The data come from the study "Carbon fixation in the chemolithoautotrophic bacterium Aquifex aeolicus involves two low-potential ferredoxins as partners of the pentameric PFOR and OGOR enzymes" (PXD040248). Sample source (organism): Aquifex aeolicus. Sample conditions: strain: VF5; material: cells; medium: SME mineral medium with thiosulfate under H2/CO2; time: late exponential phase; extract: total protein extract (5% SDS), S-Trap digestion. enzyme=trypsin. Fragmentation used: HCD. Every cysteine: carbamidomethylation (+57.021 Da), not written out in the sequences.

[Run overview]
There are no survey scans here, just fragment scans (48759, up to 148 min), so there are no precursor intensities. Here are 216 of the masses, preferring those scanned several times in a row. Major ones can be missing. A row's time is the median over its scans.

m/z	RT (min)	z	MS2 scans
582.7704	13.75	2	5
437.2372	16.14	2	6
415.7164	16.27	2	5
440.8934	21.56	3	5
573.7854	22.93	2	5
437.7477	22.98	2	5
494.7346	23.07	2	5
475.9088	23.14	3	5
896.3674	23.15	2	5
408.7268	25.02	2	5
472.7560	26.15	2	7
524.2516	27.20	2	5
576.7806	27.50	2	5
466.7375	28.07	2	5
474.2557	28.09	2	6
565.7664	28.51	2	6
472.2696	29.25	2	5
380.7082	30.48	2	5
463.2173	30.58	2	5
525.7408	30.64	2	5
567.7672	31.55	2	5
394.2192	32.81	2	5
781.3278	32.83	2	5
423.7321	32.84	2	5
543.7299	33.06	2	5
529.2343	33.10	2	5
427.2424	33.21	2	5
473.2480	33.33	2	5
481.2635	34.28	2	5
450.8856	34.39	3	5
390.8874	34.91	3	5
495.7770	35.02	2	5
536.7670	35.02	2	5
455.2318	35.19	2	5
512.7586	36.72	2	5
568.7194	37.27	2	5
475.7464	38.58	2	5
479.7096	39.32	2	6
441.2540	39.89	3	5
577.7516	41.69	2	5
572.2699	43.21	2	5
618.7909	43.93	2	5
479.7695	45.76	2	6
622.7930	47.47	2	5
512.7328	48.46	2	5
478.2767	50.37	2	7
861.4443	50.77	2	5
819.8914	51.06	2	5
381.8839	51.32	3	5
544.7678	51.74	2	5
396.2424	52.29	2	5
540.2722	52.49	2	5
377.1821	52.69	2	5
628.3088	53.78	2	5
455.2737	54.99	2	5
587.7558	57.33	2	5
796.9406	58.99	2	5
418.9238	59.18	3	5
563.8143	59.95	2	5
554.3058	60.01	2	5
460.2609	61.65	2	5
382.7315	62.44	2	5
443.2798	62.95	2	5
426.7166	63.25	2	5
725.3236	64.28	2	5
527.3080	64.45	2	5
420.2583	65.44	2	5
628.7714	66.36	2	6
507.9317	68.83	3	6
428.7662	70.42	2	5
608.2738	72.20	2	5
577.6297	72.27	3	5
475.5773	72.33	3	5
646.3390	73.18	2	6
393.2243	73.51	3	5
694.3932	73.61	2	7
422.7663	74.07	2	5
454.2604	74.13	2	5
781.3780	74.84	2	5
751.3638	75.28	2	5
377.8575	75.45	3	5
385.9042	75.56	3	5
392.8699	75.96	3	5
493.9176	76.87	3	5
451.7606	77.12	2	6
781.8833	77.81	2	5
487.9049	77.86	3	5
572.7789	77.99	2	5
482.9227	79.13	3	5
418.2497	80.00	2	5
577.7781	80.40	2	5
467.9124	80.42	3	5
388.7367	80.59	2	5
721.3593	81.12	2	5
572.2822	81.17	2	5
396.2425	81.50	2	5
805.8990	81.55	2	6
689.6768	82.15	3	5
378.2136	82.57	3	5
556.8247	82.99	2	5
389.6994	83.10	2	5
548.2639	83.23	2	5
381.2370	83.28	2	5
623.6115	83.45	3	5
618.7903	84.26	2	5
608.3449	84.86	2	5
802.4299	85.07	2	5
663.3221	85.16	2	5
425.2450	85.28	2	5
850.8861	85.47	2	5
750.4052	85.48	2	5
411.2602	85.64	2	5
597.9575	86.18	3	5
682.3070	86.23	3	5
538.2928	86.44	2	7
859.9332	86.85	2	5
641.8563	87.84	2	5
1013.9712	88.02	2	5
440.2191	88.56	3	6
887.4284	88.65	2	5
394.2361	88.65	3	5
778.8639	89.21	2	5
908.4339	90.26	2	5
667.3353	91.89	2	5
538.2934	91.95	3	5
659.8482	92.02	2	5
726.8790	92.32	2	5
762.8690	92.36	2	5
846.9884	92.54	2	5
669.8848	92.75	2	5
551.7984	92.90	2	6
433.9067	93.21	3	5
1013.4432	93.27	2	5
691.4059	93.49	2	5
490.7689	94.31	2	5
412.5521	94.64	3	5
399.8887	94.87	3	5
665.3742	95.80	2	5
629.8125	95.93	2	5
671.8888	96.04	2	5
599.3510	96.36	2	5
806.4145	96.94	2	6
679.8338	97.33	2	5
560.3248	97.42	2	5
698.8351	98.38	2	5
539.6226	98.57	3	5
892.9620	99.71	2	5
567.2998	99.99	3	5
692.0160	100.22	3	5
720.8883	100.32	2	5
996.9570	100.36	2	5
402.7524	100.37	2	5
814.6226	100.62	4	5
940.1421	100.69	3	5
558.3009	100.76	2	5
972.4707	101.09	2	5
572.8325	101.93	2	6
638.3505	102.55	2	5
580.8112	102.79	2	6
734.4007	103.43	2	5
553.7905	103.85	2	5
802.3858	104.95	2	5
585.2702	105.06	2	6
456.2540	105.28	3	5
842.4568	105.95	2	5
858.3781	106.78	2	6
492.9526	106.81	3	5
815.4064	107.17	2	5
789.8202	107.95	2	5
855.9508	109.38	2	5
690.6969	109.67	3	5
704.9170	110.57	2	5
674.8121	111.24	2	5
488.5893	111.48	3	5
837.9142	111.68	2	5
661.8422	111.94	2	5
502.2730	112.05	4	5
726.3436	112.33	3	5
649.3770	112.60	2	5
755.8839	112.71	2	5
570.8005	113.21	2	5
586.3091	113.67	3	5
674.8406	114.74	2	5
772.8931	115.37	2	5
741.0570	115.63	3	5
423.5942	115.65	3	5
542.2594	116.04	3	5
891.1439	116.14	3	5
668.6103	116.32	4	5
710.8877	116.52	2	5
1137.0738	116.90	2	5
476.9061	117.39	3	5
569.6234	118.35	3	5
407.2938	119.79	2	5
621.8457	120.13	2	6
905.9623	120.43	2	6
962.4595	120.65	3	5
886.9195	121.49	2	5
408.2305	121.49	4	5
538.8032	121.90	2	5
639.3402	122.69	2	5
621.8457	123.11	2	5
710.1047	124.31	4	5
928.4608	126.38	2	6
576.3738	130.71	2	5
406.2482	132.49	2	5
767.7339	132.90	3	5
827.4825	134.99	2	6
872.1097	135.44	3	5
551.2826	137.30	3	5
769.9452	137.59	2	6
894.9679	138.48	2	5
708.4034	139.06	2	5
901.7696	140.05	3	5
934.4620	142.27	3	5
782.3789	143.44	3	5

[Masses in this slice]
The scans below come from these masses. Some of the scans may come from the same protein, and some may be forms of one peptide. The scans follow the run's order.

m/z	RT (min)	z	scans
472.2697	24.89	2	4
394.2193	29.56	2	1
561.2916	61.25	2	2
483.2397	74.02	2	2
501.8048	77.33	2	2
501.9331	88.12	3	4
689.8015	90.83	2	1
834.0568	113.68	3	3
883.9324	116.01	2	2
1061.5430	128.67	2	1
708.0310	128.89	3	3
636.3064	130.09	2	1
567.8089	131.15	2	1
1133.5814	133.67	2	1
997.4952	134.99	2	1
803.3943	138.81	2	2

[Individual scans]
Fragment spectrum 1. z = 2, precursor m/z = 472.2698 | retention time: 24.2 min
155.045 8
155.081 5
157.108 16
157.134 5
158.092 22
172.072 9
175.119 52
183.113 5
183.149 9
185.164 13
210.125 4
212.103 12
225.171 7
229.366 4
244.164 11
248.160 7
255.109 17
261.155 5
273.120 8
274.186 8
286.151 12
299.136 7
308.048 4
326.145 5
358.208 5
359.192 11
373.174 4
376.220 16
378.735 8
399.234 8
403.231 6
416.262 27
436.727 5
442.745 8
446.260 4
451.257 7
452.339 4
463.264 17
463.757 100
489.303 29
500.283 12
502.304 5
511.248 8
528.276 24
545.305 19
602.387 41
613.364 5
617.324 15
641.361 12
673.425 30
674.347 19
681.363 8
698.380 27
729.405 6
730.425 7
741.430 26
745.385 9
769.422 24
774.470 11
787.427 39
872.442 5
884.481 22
Peak labels: 175.12 y1 +R | 416.26 y4 +LGA | 545.31 y5 +E | 674.35 y6 +E | 787.43 y7 +L | 399.23 b3 +RLE | 528.28 b4 +E | 641.36 b5 +L | 698.38 b6 +G | 769.42 b7 +A | 157.11 y1-H2O | 158.09 y1-NH3 | 286.15 y3-NH3 | 511.25 b4-NH3 | 681.36 b6-NH3 | 500.28 a4 | 613.36 a5 | 741.43 a7 | 463.26 p-H2O++ | 463.76 p-NH3++
Rank 1: RLEELGAR
How sure: confident

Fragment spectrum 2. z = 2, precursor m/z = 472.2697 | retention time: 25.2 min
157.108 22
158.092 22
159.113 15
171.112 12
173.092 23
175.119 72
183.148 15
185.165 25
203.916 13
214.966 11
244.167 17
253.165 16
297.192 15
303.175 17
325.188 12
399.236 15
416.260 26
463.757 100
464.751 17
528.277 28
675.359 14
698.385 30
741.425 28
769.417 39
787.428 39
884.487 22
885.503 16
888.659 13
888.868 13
Same precursor as scan 1. The peaks in common include scan 1's b3, b4, b6, b7, y1, y4 and y7.
Peak labels: 175.12 y1 +R | 303.18 y3 +GA | 416.26 y4 +L | 787.43 y7 +LEE | 399.24 b3 +RLE | 528.28 b4 +E | 698.39 b6 +LG | 769.42 b7 +A | 157.11 y1-H2O | 158.09 y1-NH3 | 253.17 b2-NH3 | 741.43 a7 | 463.76 p-NH3++ | 171.11 internal LG
Rank 1: RLEELGAR
How sure: confident

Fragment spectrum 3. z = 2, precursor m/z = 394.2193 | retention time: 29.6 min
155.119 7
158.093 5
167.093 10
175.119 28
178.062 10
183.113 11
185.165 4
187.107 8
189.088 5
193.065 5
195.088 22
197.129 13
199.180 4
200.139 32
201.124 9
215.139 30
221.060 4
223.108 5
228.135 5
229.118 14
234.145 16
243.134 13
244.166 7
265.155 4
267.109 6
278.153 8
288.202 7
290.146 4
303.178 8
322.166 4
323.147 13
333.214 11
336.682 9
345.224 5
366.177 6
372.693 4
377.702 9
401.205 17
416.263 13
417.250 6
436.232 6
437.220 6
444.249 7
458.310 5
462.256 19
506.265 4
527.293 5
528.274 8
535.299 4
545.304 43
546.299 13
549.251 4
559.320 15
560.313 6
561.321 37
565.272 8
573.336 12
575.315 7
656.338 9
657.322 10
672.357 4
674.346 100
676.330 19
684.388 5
Compared with scan 2, the neutral mass is about 156.10 Da lighter. The peaks in common include scan 2's y1, y3 and y4. Shifted by that mass: that scan's b3 to 243.13 (b2 here).
Peak labels: 175.12 y1 +R | 303.18 y3 +GA | 416.26 y4 +L | 545.30 y5 +E | 674.35 y6 +E | 243.13 b2 +LE | 158.09 y1-NH3 | 527.29 y5-H2O | 528.27 y5-NH3 | 656.34 y6-H2O | 657.32 y6-NH3 | 215.14 a2
Rank 1: LEELGAR
How sure: confident
Likely also present: GHQIVHEVMK [z=3] - 195.09 b2 | 278.15 y2 | 323.15 b3 | 436.23 b4 | 506.27 y4 | 535.30 b5 | 672.36 b6

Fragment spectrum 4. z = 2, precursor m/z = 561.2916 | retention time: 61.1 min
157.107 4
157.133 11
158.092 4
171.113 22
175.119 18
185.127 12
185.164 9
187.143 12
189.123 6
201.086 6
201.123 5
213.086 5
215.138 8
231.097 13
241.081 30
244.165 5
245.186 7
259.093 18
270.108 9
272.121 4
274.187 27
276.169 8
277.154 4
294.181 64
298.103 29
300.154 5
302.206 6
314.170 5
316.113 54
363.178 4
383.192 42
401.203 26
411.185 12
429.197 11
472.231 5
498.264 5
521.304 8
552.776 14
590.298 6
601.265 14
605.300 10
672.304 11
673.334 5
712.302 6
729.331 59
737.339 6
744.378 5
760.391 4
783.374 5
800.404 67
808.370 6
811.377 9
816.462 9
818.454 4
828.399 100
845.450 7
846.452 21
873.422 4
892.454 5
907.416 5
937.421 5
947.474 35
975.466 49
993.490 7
Peak labels: 294.18 y2 +FK | 521.30 y5 +AGV | 472.23 b3 +RWE | 601.27 b4 +E | 672.30 b5 +A | 729.33 b6 +G | 828.40 b7 +V | 975.47 b8 +F | 276.17 y2-H2O | 277.15 y2-NH3 | 947.47 y8-H2O | 712.30 b6-NH3 | 811.38 b7-NH3 | 800.40 a7 | 552.78 p-NH3++
Rank 1: RWEEAGVFK
How sure: confident

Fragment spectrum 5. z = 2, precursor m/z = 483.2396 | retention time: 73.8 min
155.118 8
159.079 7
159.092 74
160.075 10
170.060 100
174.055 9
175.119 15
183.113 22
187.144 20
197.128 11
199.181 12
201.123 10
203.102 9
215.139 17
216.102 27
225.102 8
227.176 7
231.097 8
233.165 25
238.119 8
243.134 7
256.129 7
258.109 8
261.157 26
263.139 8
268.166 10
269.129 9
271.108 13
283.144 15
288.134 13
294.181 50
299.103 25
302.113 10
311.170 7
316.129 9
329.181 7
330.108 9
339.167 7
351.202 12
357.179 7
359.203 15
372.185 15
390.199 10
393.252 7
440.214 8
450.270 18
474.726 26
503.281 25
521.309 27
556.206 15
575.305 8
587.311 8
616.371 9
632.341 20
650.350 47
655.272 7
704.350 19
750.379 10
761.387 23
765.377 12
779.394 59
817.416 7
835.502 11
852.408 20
Compared with scan 4, this peptide measures about 156.10 Da lighter. Shared peaks include scan 4's y2 and y5. Shifted by that mass: that scan's b3 to 316.13 (b2 here).
Peak labels: 294.18 y2 +FK | 393.25 y3 +V | 450.27 y4 +G | 521.31 y5 +A | 261.16 y5++ | 650.35 y6 +E | 779.39 y7 +E | 390.20 y7++ | 316.13 b2 +WE | 632.34 y6-H2O | 761.39 y7-H2O | 288.13 a2 | 474.73 p-NH3++ | 258.11 internal EAG | 357.18 internal EAGV | 159.09 imm W
Rank 1: WEEAGVFK
How sure: confident

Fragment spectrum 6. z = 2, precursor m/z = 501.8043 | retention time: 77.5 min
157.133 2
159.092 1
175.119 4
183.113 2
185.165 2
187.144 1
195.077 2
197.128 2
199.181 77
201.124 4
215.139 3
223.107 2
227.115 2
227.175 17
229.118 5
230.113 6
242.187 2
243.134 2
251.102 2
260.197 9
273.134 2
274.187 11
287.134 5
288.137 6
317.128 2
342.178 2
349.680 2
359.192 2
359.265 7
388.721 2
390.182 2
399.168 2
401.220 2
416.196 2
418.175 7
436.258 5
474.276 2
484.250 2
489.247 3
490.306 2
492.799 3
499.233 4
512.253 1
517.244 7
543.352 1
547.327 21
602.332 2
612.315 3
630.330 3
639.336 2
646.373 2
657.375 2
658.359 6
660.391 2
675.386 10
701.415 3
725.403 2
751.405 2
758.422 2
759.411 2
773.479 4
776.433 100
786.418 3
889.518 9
Peak labels: 260.20 y2 +LK | 359.27 y3 +V | 490.31 y4 +M | 547.33 y5 +G | 675.39 y6 +Q | 776.43 y7 +T | 388.72 y7++ | 889.52 y8 +I | 227.18 b2 +LI | 242.19 y2-H2O | 658.36 y6-NH3 | 758.42 y7-H2O | 759.41 y7-NH3 | 436.26 y8-H2O++ | 725.40 b7-H2O | 199.18 a2 | 492.80 p-H2O++ | 187.14 internal IT-CO | 197.13 internal IT-H2O | 215.14 internal IT | 230.11 internal TQ | 287.13 internal TQG | 288.14 internal GMV | 317.13 internal QGM | 401.22 internal GMVL | 416.20 internal QGMV | 418.18 internal TQGM
Rank 1: LITQGMVLK
How sure: confident

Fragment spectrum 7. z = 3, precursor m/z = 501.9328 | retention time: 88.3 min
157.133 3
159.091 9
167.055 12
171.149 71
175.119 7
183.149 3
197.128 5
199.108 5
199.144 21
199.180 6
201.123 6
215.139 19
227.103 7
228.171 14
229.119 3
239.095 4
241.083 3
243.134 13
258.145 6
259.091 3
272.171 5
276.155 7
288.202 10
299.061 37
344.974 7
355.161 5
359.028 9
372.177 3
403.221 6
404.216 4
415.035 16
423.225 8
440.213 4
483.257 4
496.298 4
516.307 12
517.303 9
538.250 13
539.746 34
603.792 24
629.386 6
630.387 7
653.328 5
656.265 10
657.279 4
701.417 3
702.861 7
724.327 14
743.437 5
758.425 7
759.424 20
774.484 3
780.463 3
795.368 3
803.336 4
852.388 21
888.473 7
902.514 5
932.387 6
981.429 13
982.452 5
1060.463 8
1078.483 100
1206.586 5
Peak labels: 276.16 y2 +EK | 423.23 y3 +F | 538.25 y4 +D | 724.33 y5 +W | 795.37 y6 +A | 852.39 y7 +G | 981.43 y8 +E | 1078.48 y9 +P | 539.75 y9++ | 1206.59 y10 +K | 603.79 y10++ | 653.33 y11++ +V | 702.86 y12++ +V | 199.14 b2 +VV | 780.46 b8 | 258.15 y2-H2O | 1060.46 y9-H2O | 171.15 a2 | 199.11 internal PE-CO | 227.10 internal PE | 228.17 internal VK | 355.16 internal PEGA | 656.27 internal PEGAWD | 159.09 imm W
Rank 1: VVVKPEGAWDFEK
How sure: confident

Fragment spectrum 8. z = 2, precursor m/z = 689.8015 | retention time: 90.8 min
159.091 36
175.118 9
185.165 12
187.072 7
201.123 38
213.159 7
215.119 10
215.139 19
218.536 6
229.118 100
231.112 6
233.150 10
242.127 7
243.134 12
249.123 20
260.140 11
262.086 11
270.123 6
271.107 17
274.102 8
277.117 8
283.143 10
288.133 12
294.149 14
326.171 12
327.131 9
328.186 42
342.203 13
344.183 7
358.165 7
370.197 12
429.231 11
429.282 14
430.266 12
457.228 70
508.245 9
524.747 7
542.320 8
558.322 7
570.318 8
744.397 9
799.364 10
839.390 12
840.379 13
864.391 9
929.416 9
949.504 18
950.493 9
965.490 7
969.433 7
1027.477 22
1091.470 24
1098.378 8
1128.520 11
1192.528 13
Peak labels: 294.15 y2 +M(ox)K | 799.36 y6 | 1091.47 y8 +YE | 1192.53 y9 +T | 288.13 b2 +WT | 277.12 y2-NH3 | 1027.48 y8-CH4SO | 1128.52 y9-CH4SO | 270.12 b2-H2O | 260.14 a2 | 159.09 imm W
Rank 1: WTYENIDYM(ox)K
How sure: fairly confident

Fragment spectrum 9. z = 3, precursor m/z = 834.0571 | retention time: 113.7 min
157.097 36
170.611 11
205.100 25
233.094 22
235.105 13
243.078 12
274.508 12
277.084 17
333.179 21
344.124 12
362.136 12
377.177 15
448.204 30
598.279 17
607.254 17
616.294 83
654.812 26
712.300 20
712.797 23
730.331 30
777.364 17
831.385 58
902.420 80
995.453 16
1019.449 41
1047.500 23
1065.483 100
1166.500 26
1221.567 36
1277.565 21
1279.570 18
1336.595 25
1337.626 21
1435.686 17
Peak labels: 333.18 y3 +GEK | 448.20 y4 +N(deam) | 616.29 y6 +PA | 730.33 y7 +N | 831.39 y8 +T | 902.42 y9 +A | 1065.48 y10 +Y | 1221.57 y12 +GV | 233.09 b2 +TM | 362.14 b3 +E | 1019.45 b9 | 1166.50 b10 +F | 1279.57 b11 +L | 1336.60 b12 +G | 1435.69 b13 +V | 598.28 y6-H2O | 344.12 b3-H2O | 205.10 a2 | 157.10 internal GV | 235.11 internal YA
Rank 1: TMEEDKEGVFLGVYATNPAN(deam)GEK
How sure: confident

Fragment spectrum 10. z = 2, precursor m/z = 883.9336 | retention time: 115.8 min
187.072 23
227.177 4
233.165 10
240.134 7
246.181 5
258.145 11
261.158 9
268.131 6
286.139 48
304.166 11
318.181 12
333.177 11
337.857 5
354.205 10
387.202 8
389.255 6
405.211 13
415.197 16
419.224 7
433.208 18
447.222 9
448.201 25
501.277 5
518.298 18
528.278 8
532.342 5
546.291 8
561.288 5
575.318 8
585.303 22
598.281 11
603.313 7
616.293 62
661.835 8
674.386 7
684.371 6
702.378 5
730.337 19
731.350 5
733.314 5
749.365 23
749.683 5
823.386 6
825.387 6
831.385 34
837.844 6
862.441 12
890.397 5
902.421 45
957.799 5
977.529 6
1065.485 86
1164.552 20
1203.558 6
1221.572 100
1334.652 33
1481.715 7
Relative to scan 9, the neutral mass is about 733.30 Da lighter. Recurring here: that scan's y3, y4, y6, y7, y8, y9, y10 and y12. Shifted by that mass: scan 9's b10 to 433.21 (b4 here), b13 to 702.38 (b7 here).
Peak labels: 333.18 y3 +GEK | 448.20 y4 +N(deam) | 616.29 y6 +PA | 730.34 y7 +N | 831.39 y8 +T | 902.42 y9 +A | 1065.49 y10 +Y | 1164.55 y11 +V | 1221.57 y12 +G | 1334.65 y13 +L | 1481.72 y14 +F | 187.07 b2 +EG | 286.14 b3 +V | 433.21 b4 +F | 546.29 b5 +L | 603.31 b6 +G | 702.38 b7 +V | 598.28 y6-H2O | 1203.56 y12-H2O | 268.13 b3-H2O | 415.20 b4-H2O | 528.28 b5-H2O | 585.30 b6-H2O | 684.37 b7-H2O | 258.15 a3 | 405.21 a4 | 518.30 a5 | 575.32 a6 | 674.39 a7 | 233.17 internal FL-CO | 261.16 internal FL | 304.17 internal GVF | 318.18 internal FLG
Rank 1: EGVFLGVYATNPAN(deam)GEK
How sure: fairly confident

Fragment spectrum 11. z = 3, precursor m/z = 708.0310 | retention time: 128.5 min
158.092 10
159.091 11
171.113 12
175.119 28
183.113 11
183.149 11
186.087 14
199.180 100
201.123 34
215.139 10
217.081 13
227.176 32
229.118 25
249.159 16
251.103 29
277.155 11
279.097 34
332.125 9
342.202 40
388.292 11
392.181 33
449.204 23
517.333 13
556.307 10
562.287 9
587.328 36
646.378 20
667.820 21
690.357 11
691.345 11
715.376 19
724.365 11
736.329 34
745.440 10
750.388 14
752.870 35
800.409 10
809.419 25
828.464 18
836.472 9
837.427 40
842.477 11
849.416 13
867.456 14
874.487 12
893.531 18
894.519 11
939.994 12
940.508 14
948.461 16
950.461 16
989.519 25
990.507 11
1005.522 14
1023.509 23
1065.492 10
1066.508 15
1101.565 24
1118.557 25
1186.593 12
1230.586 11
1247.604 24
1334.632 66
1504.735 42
Peak labels: 388.29 y3 +LKK | 517.33 y4 +E | 646.38 y5 +E | 745.44 y6 +V | 874.49 y7 +E | 989.52 y8 +D | 1118.56 y9 +E | 1247.60 y10 +E | 1334.63 y11 +S | 667.82 y11++ | 724.37 y12++ +L | 1504.74 y13 +G | 752.87 y13++ | 809.42 y14++ +L | 948.46 y16++ +DY | 227.18 b2 +LL | 342.20 b3 +D | 800.41 y14-H2O++ | 1230.59 b11-H2O | 199.18 a2 | 171.11 internal LG | 183.11 internal LS-H2O | 201.12 internal LS | 217.08 internal SE | 229.12 internal LD | 249.16 internal YL-CO | 251.10 internal DY-CO | 277.16 internal YL | 279.10 internal DY | 392.18 internal LDY | 449.20 internal DYLG
Rank 1: LLDYLGLSEEDEVEELKK
How sure: confident
Likely also present: DSFDTLSEMVDR [z=2] - 175.12 y1 | 736.33 y6 | 849.42 y7 | 950.46 y8 | 1065.49 y9

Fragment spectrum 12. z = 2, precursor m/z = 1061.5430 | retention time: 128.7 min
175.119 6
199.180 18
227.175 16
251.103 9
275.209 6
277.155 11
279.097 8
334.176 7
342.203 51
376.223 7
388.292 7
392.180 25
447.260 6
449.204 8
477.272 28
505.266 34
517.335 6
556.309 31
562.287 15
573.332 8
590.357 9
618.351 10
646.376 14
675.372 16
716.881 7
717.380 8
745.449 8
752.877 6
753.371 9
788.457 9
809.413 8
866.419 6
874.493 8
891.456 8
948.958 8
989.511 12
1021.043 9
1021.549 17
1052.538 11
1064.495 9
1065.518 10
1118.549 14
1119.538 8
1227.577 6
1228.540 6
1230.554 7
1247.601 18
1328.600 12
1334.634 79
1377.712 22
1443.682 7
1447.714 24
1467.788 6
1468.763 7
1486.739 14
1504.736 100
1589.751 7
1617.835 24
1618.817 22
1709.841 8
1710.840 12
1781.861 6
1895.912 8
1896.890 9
The same neutral mass as scan 11, at another charge and at about the same time. The peaks in common include scan 11's y7, y8, y9, y10, y11, y13, y13++ and y14++.
Peak labels: 275.21 y2 +KK | 388.29 y3 +L | 517.34 y4 +E | 646.38 y5 +E | 745.45 y6 +V | 874.49 y7 +E | 989.51 y8 +D | 1118.55 y9 +E | 1247.60 y10 +E | 1334.63 y11 +S | 1447.71 y12 +L | 1504.74 y13 +G | 752.88 y13++ | 1617.84 y14 +L | 809.41 y14++ | 1895.91 y16 +DY | 227.18 b2 +LL | 342.20 b3 +D | 505.27 b4 +Y | 618.35 b5 +L | 675.37 b6 +G | 788.46 b7 +L | 1486.74 y13-H2O | 199.18 a2 | 477.27 a4 | 590.36 a5 | 1052.54 p-H2O++ | 251.10 internal DY-CO | 277.16 internal YL | 279.10 internal DY | 334.18 internal YLG | 392.18 internal LDY | 447.26 internal YLGL | 449.20 internal DYLG | 753.37 y13++ isotope
Rank 1: LLDYLGLSEEDEVEELKK
How sure: confident

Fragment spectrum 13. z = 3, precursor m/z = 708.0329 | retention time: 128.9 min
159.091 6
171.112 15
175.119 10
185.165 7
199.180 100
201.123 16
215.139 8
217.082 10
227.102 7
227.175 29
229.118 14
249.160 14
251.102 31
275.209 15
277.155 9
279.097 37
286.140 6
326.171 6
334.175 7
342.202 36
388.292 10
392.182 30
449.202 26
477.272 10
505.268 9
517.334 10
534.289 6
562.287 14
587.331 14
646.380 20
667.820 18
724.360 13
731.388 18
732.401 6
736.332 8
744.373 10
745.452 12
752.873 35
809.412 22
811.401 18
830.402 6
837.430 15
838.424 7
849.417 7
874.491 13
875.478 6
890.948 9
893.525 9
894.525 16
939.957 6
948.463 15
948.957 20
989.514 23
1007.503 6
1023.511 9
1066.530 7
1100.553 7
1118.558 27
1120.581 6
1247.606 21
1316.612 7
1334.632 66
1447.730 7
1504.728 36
Same neutral mass as scan 12, at another charge and at about the same time. The peaks in common include that scan's y8, y9, y10, y11, y12, y13, y13++ and y14++.
Peak labels: 275.21 y2 +KK | 388.29 y3 +L | 517.33 y4 +E | 646.38 y5 +E | 745.45 y6 +V | 874.49 y7 +E | 989.51 y8 +D | 1118.56 y9 +E | 1247.61 y10 +E | 1334.63 y11 +S | 667.82 y11++ | 1447.73 y12 +L | 724.36 y12++ | 1504.73 y13 +G | 752.87 y13++ | 809.41 y14++ +L | 890.95 y15++ +Y | 948.46 y16++ +D | 227.18 b2 +LL | 342.20 b3 +D | 505.27 b4 +Y | 875.48 b8 | 1100.55 y9-H2O | 1316.61 y11-H2O | 744.37 y13-NH3++ | 939.96 y16-NH3++ | 199.18 a2 | 477.27 a4 | 171.11 internal LG | 201.12 internal LS | 217.08 internal SE | 229.12 internal LD | 249.16 internal YL-CO | 251.10 internal DY-CO | 277.16 internal YL | 279.10 internal DY | 334.18 internal YLG | 392.18 internal LDY | 449.20 internal DYLG | 948.96 y16++ isotope
Rank 1: LLDYLGLSEEDEVEELKK
How sure: confident

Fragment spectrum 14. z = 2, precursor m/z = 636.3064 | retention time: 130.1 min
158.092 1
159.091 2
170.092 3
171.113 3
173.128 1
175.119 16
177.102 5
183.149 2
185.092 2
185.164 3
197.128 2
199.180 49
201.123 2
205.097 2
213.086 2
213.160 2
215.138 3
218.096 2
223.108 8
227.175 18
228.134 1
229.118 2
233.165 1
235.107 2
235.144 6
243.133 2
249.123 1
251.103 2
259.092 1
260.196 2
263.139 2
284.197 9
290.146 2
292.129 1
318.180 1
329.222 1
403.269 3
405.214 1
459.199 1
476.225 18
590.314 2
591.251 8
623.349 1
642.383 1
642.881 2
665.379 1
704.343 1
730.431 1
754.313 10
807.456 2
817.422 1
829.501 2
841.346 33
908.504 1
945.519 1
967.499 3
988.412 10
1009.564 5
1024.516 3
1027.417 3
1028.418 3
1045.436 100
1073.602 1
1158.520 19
Peak labels: 175.12 y1 +R | 290.15 y2 +D | 476.23 y3 +W | 591.25 y4 +D | 754.31 y5 +Y | 841.35 y6 +S | 988.41 y7 +F | 1045.44 y8 +G | 1158.52 y9 +L | 227.18 b2 +IL | 284.20 b3 +G | 158.09 y1-NH3 | 459.20 y3-NH3 | 1027.42 y8-H2O | 1028.42 y8-NH3 | 199.18 a2 | 171.11 internal LG | 177.10 internal GF-CO | 205.10 internal GF | 223.11 internal SY-CO | 235.11 internal FS | 251.10 internal SY | 292.13 internal GFS | 318.18 internal LGF | 405.21 internal LGFS | 159.09 imm W
Rank 1: ILGFSYDWDR
How sure: confident

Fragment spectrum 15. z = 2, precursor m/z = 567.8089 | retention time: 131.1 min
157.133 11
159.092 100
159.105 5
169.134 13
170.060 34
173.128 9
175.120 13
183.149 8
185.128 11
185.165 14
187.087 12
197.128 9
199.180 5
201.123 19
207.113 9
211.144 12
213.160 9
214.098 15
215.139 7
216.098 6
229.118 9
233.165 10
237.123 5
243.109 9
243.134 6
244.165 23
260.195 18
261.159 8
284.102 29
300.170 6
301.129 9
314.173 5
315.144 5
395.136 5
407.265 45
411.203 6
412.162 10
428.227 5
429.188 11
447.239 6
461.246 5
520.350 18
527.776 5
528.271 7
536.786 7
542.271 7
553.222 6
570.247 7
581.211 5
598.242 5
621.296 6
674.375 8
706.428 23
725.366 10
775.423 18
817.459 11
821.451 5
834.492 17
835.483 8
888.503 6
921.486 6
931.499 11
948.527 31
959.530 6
Peak labels: 260.20 y2 +LK | 407.27 y3 +F | 520.35 y4 +I | 706.43 y5 +W | 834.49 y6 +Q | 948.53 y7 +N | 301.13 b2 +WN | 429.19 b3 +Q | 817.46 y6-NH3 | 931.50 y7-NH3 | 284.10 b2-NH3 | 412.16 b3-NH3 | 598.24 b4-NH3 | 233.17 internal IF-CO | 243.11 internal NQ | 261.16 internal IF | 300.17 internal WI | 315.14 internal QW | 428.23 internal QWI | 447.24 internal WIF | 542.27 internal NQWI | 159.09 imm W
Rank 1: WNQWIFLK
How sure: confident

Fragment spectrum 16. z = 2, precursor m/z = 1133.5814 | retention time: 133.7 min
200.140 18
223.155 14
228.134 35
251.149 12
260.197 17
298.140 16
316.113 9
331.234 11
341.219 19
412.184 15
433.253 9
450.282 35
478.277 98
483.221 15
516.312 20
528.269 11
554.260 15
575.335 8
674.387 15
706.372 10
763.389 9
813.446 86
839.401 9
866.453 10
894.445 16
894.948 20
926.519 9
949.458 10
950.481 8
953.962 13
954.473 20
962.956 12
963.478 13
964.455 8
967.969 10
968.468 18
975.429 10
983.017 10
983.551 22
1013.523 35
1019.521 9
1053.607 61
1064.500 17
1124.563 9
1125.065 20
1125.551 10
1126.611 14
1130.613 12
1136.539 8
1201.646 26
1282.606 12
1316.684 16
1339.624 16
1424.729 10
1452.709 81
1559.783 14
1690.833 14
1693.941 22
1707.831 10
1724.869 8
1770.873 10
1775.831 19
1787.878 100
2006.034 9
Peak labels: 260.20 y2 +IK | 331.23 y3 +A | 516.31 y5 +NA | 813.45 y8 +PAE | 926.52 y9 +L | 983.55 y10 +G | 1130.61 y11 +F | 1201.65 y12 +A | 1316.68 y13 +D | 1559.78 y15 +GW | 1690.83 y16 +M | 1787.88 y17 +P | 894.45 y17++ | 1019.52 y19++ +LH | 228.13 b2 +NI | 341.22 b3 +L | 478.28 b4 +H | 575.34 b5 +P | 706.37 b6 +M | 763.39 b7 +G | 949.46 b8 +W | 1064.50 b9 +D | 1282.61 b11 +AF | 1339.62 b12 +G | 1452.71 b13 +L | 967.97 b18++ | 1770.87 y17-NH3 | 953.96 y18-H2O++ | 954.47 y18-NH3++ | 200.14 a2 | 450.28 a4 | 1124.56 p-NH3++ | 223.16 internal LH-CO | 251.15 internal LH | 298.14 internal PAE | 412.18 internal PAEN | 483.22 internal PAENA | 554.26 internal PAENAA | 894.95 y17++ isotope | 968.47 b18++ isotope | 1125.07 p-NH3++ isotope
Rank 1: NILHPMGWDAFGLPAENAAIK picked at isotope +1
How sure: confident

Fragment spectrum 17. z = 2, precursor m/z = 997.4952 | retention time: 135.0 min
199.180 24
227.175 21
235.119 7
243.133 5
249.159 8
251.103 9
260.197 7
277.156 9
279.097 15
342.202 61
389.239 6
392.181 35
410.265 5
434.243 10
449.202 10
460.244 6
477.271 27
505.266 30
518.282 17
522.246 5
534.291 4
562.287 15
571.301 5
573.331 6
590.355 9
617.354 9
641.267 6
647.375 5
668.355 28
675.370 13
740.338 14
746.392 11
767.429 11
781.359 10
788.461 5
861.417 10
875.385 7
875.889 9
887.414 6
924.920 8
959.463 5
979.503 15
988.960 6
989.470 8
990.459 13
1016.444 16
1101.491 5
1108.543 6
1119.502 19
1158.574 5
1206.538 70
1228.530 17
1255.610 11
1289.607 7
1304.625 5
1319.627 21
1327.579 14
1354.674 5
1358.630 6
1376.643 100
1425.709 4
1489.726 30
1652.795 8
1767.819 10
Compared with scan 11, this peptide measures about 128.10 Da lighter. Recurring here: that scan's b2 and b3. Moved by the same mass: scan 11's y3 to 260.20 (y2 here), y4 to 389.24 (y3 here), y5 to 518.28 (y4 here), y6 to 617.35 (y5 here), y7 to 746.39 (y6 here).
Peak labels: 260.20 y2 +LK | 389.24 y3 +E | 518.28 y4 +E | 617.35 y5 +V | 746.39 y6 +E | 861.42 y7 +D | 990.46 y8 +E | 1119.50 y9 +E | 1206.54 y10 +S | 1319.63 y11 +L | 1376.64 y12 +G | 1489.73 y13 +L | 1652.80 y14 +Y | 1767.82 y15 +D | 227.18 b2 +LL | 342.20 b3 +D | 505.27 b4 +Y | 675.37 b6 +LG | 788.46 b7 +L | 1101.49 y9-H2O | 1358.63 y12-H2O | 199.18 a2 | 477.27 a4 | 647.38 a6 | 243.13 internal EL | 249.16 internal YL-CO | 251.10 internal DY-CO | 277.16 internal YL | 279.10 internal DY | 392.18 internal LDY | 449.20 internal DYLG
Rank 1: LLDYLGLSEEDEVEELK
How sure: confident

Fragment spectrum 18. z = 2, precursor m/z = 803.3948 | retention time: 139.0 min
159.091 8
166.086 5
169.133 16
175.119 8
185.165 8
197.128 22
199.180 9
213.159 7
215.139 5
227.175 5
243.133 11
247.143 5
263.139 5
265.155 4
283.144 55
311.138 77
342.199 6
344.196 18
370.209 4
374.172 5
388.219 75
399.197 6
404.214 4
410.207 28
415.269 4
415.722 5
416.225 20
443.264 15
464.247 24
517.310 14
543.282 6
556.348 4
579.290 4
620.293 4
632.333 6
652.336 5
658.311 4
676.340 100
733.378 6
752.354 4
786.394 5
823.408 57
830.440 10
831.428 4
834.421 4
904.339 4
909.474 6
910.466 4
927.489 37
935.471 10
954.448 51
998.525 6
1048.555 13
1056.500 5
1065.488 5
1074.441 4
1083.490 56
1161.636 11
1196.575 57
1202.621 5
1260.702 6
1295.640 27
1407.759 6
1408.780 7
Peak labels: 175.12 y1 +R | 416.23 y4 +PSG | 579.29 y5 +Y | 676.34 y6 +P | 823.41 y7 +F | 954.45 y8 +M | 1083.49 y9 +E | 1196.58 y10 +L | 1295.64 y11 +V | 311.14 b2 +FY | 410.21 b3 +V | 652.34 b5 +LE | 399.20 y4-NH3 | 1065.49 y9-H2O | 283.14 a2 | 185.17 internal VL-CO | 213.16 internal VL | 215.14 internal LE-CO | 243.13 internal LE | 263.14 internal YV | 342.20 internal VLE | 374.17 internal LEM
Rank 1: FYVLEMFPYPSGR
How sure: confident

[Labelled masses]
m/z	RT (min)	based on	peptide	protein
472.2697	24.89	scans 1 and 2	RLEELGAR	leuS
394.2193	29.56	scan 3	LEELGAR	leuS
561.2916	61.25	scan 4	RWEEAGVFK	leuS
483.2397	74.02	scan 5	WEEAGVFK	leuS
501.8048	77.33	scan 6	LITQGMVLK	leuS
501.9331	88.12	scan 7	VVVKPEGAWDFEK	leuS
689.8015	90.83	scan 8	WTYENIDYM(ox)K	leuS
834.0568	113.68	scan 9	TMEEDKEGVFLGVYATNPAN(deam)GEK	leuS
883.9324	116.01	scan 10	EGVFLGVYATNPAN(deam)GEK	leuS
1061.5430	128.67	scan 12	LLDYLGLSEEDEVEELKK	leuS
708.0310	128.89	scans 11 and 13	LLDYLGLSEEDEVEELKK	leuS
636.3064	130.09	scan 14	ILGFSYDWDR	leuS
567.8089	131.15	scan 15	WNQWIFLK	leuS
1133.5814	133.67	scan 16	NILHPMGWDAFGLPAENAAIK picked at isotope +1	leuS
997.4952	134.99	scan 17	LLDYLGLSEEDEVEELK	leuS
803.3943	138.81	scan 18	FYVLEMFPYPSGR	leuS

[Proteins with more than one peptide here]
- Scans 1, 2, 3, 4, 5, 6, 7, 8, 9, 10, 11, 12, 13, 14, 15, 16, 17 and 18: 15 peptides of Leucine--tRNA ligase subunit alpha (leuS, O66680). These scans cover residues 17-25, 34-46, 71-91, 99-108, 113-122, 134-141, 323-345, 386-398, 591-599 and 607-632 of its 634 residues.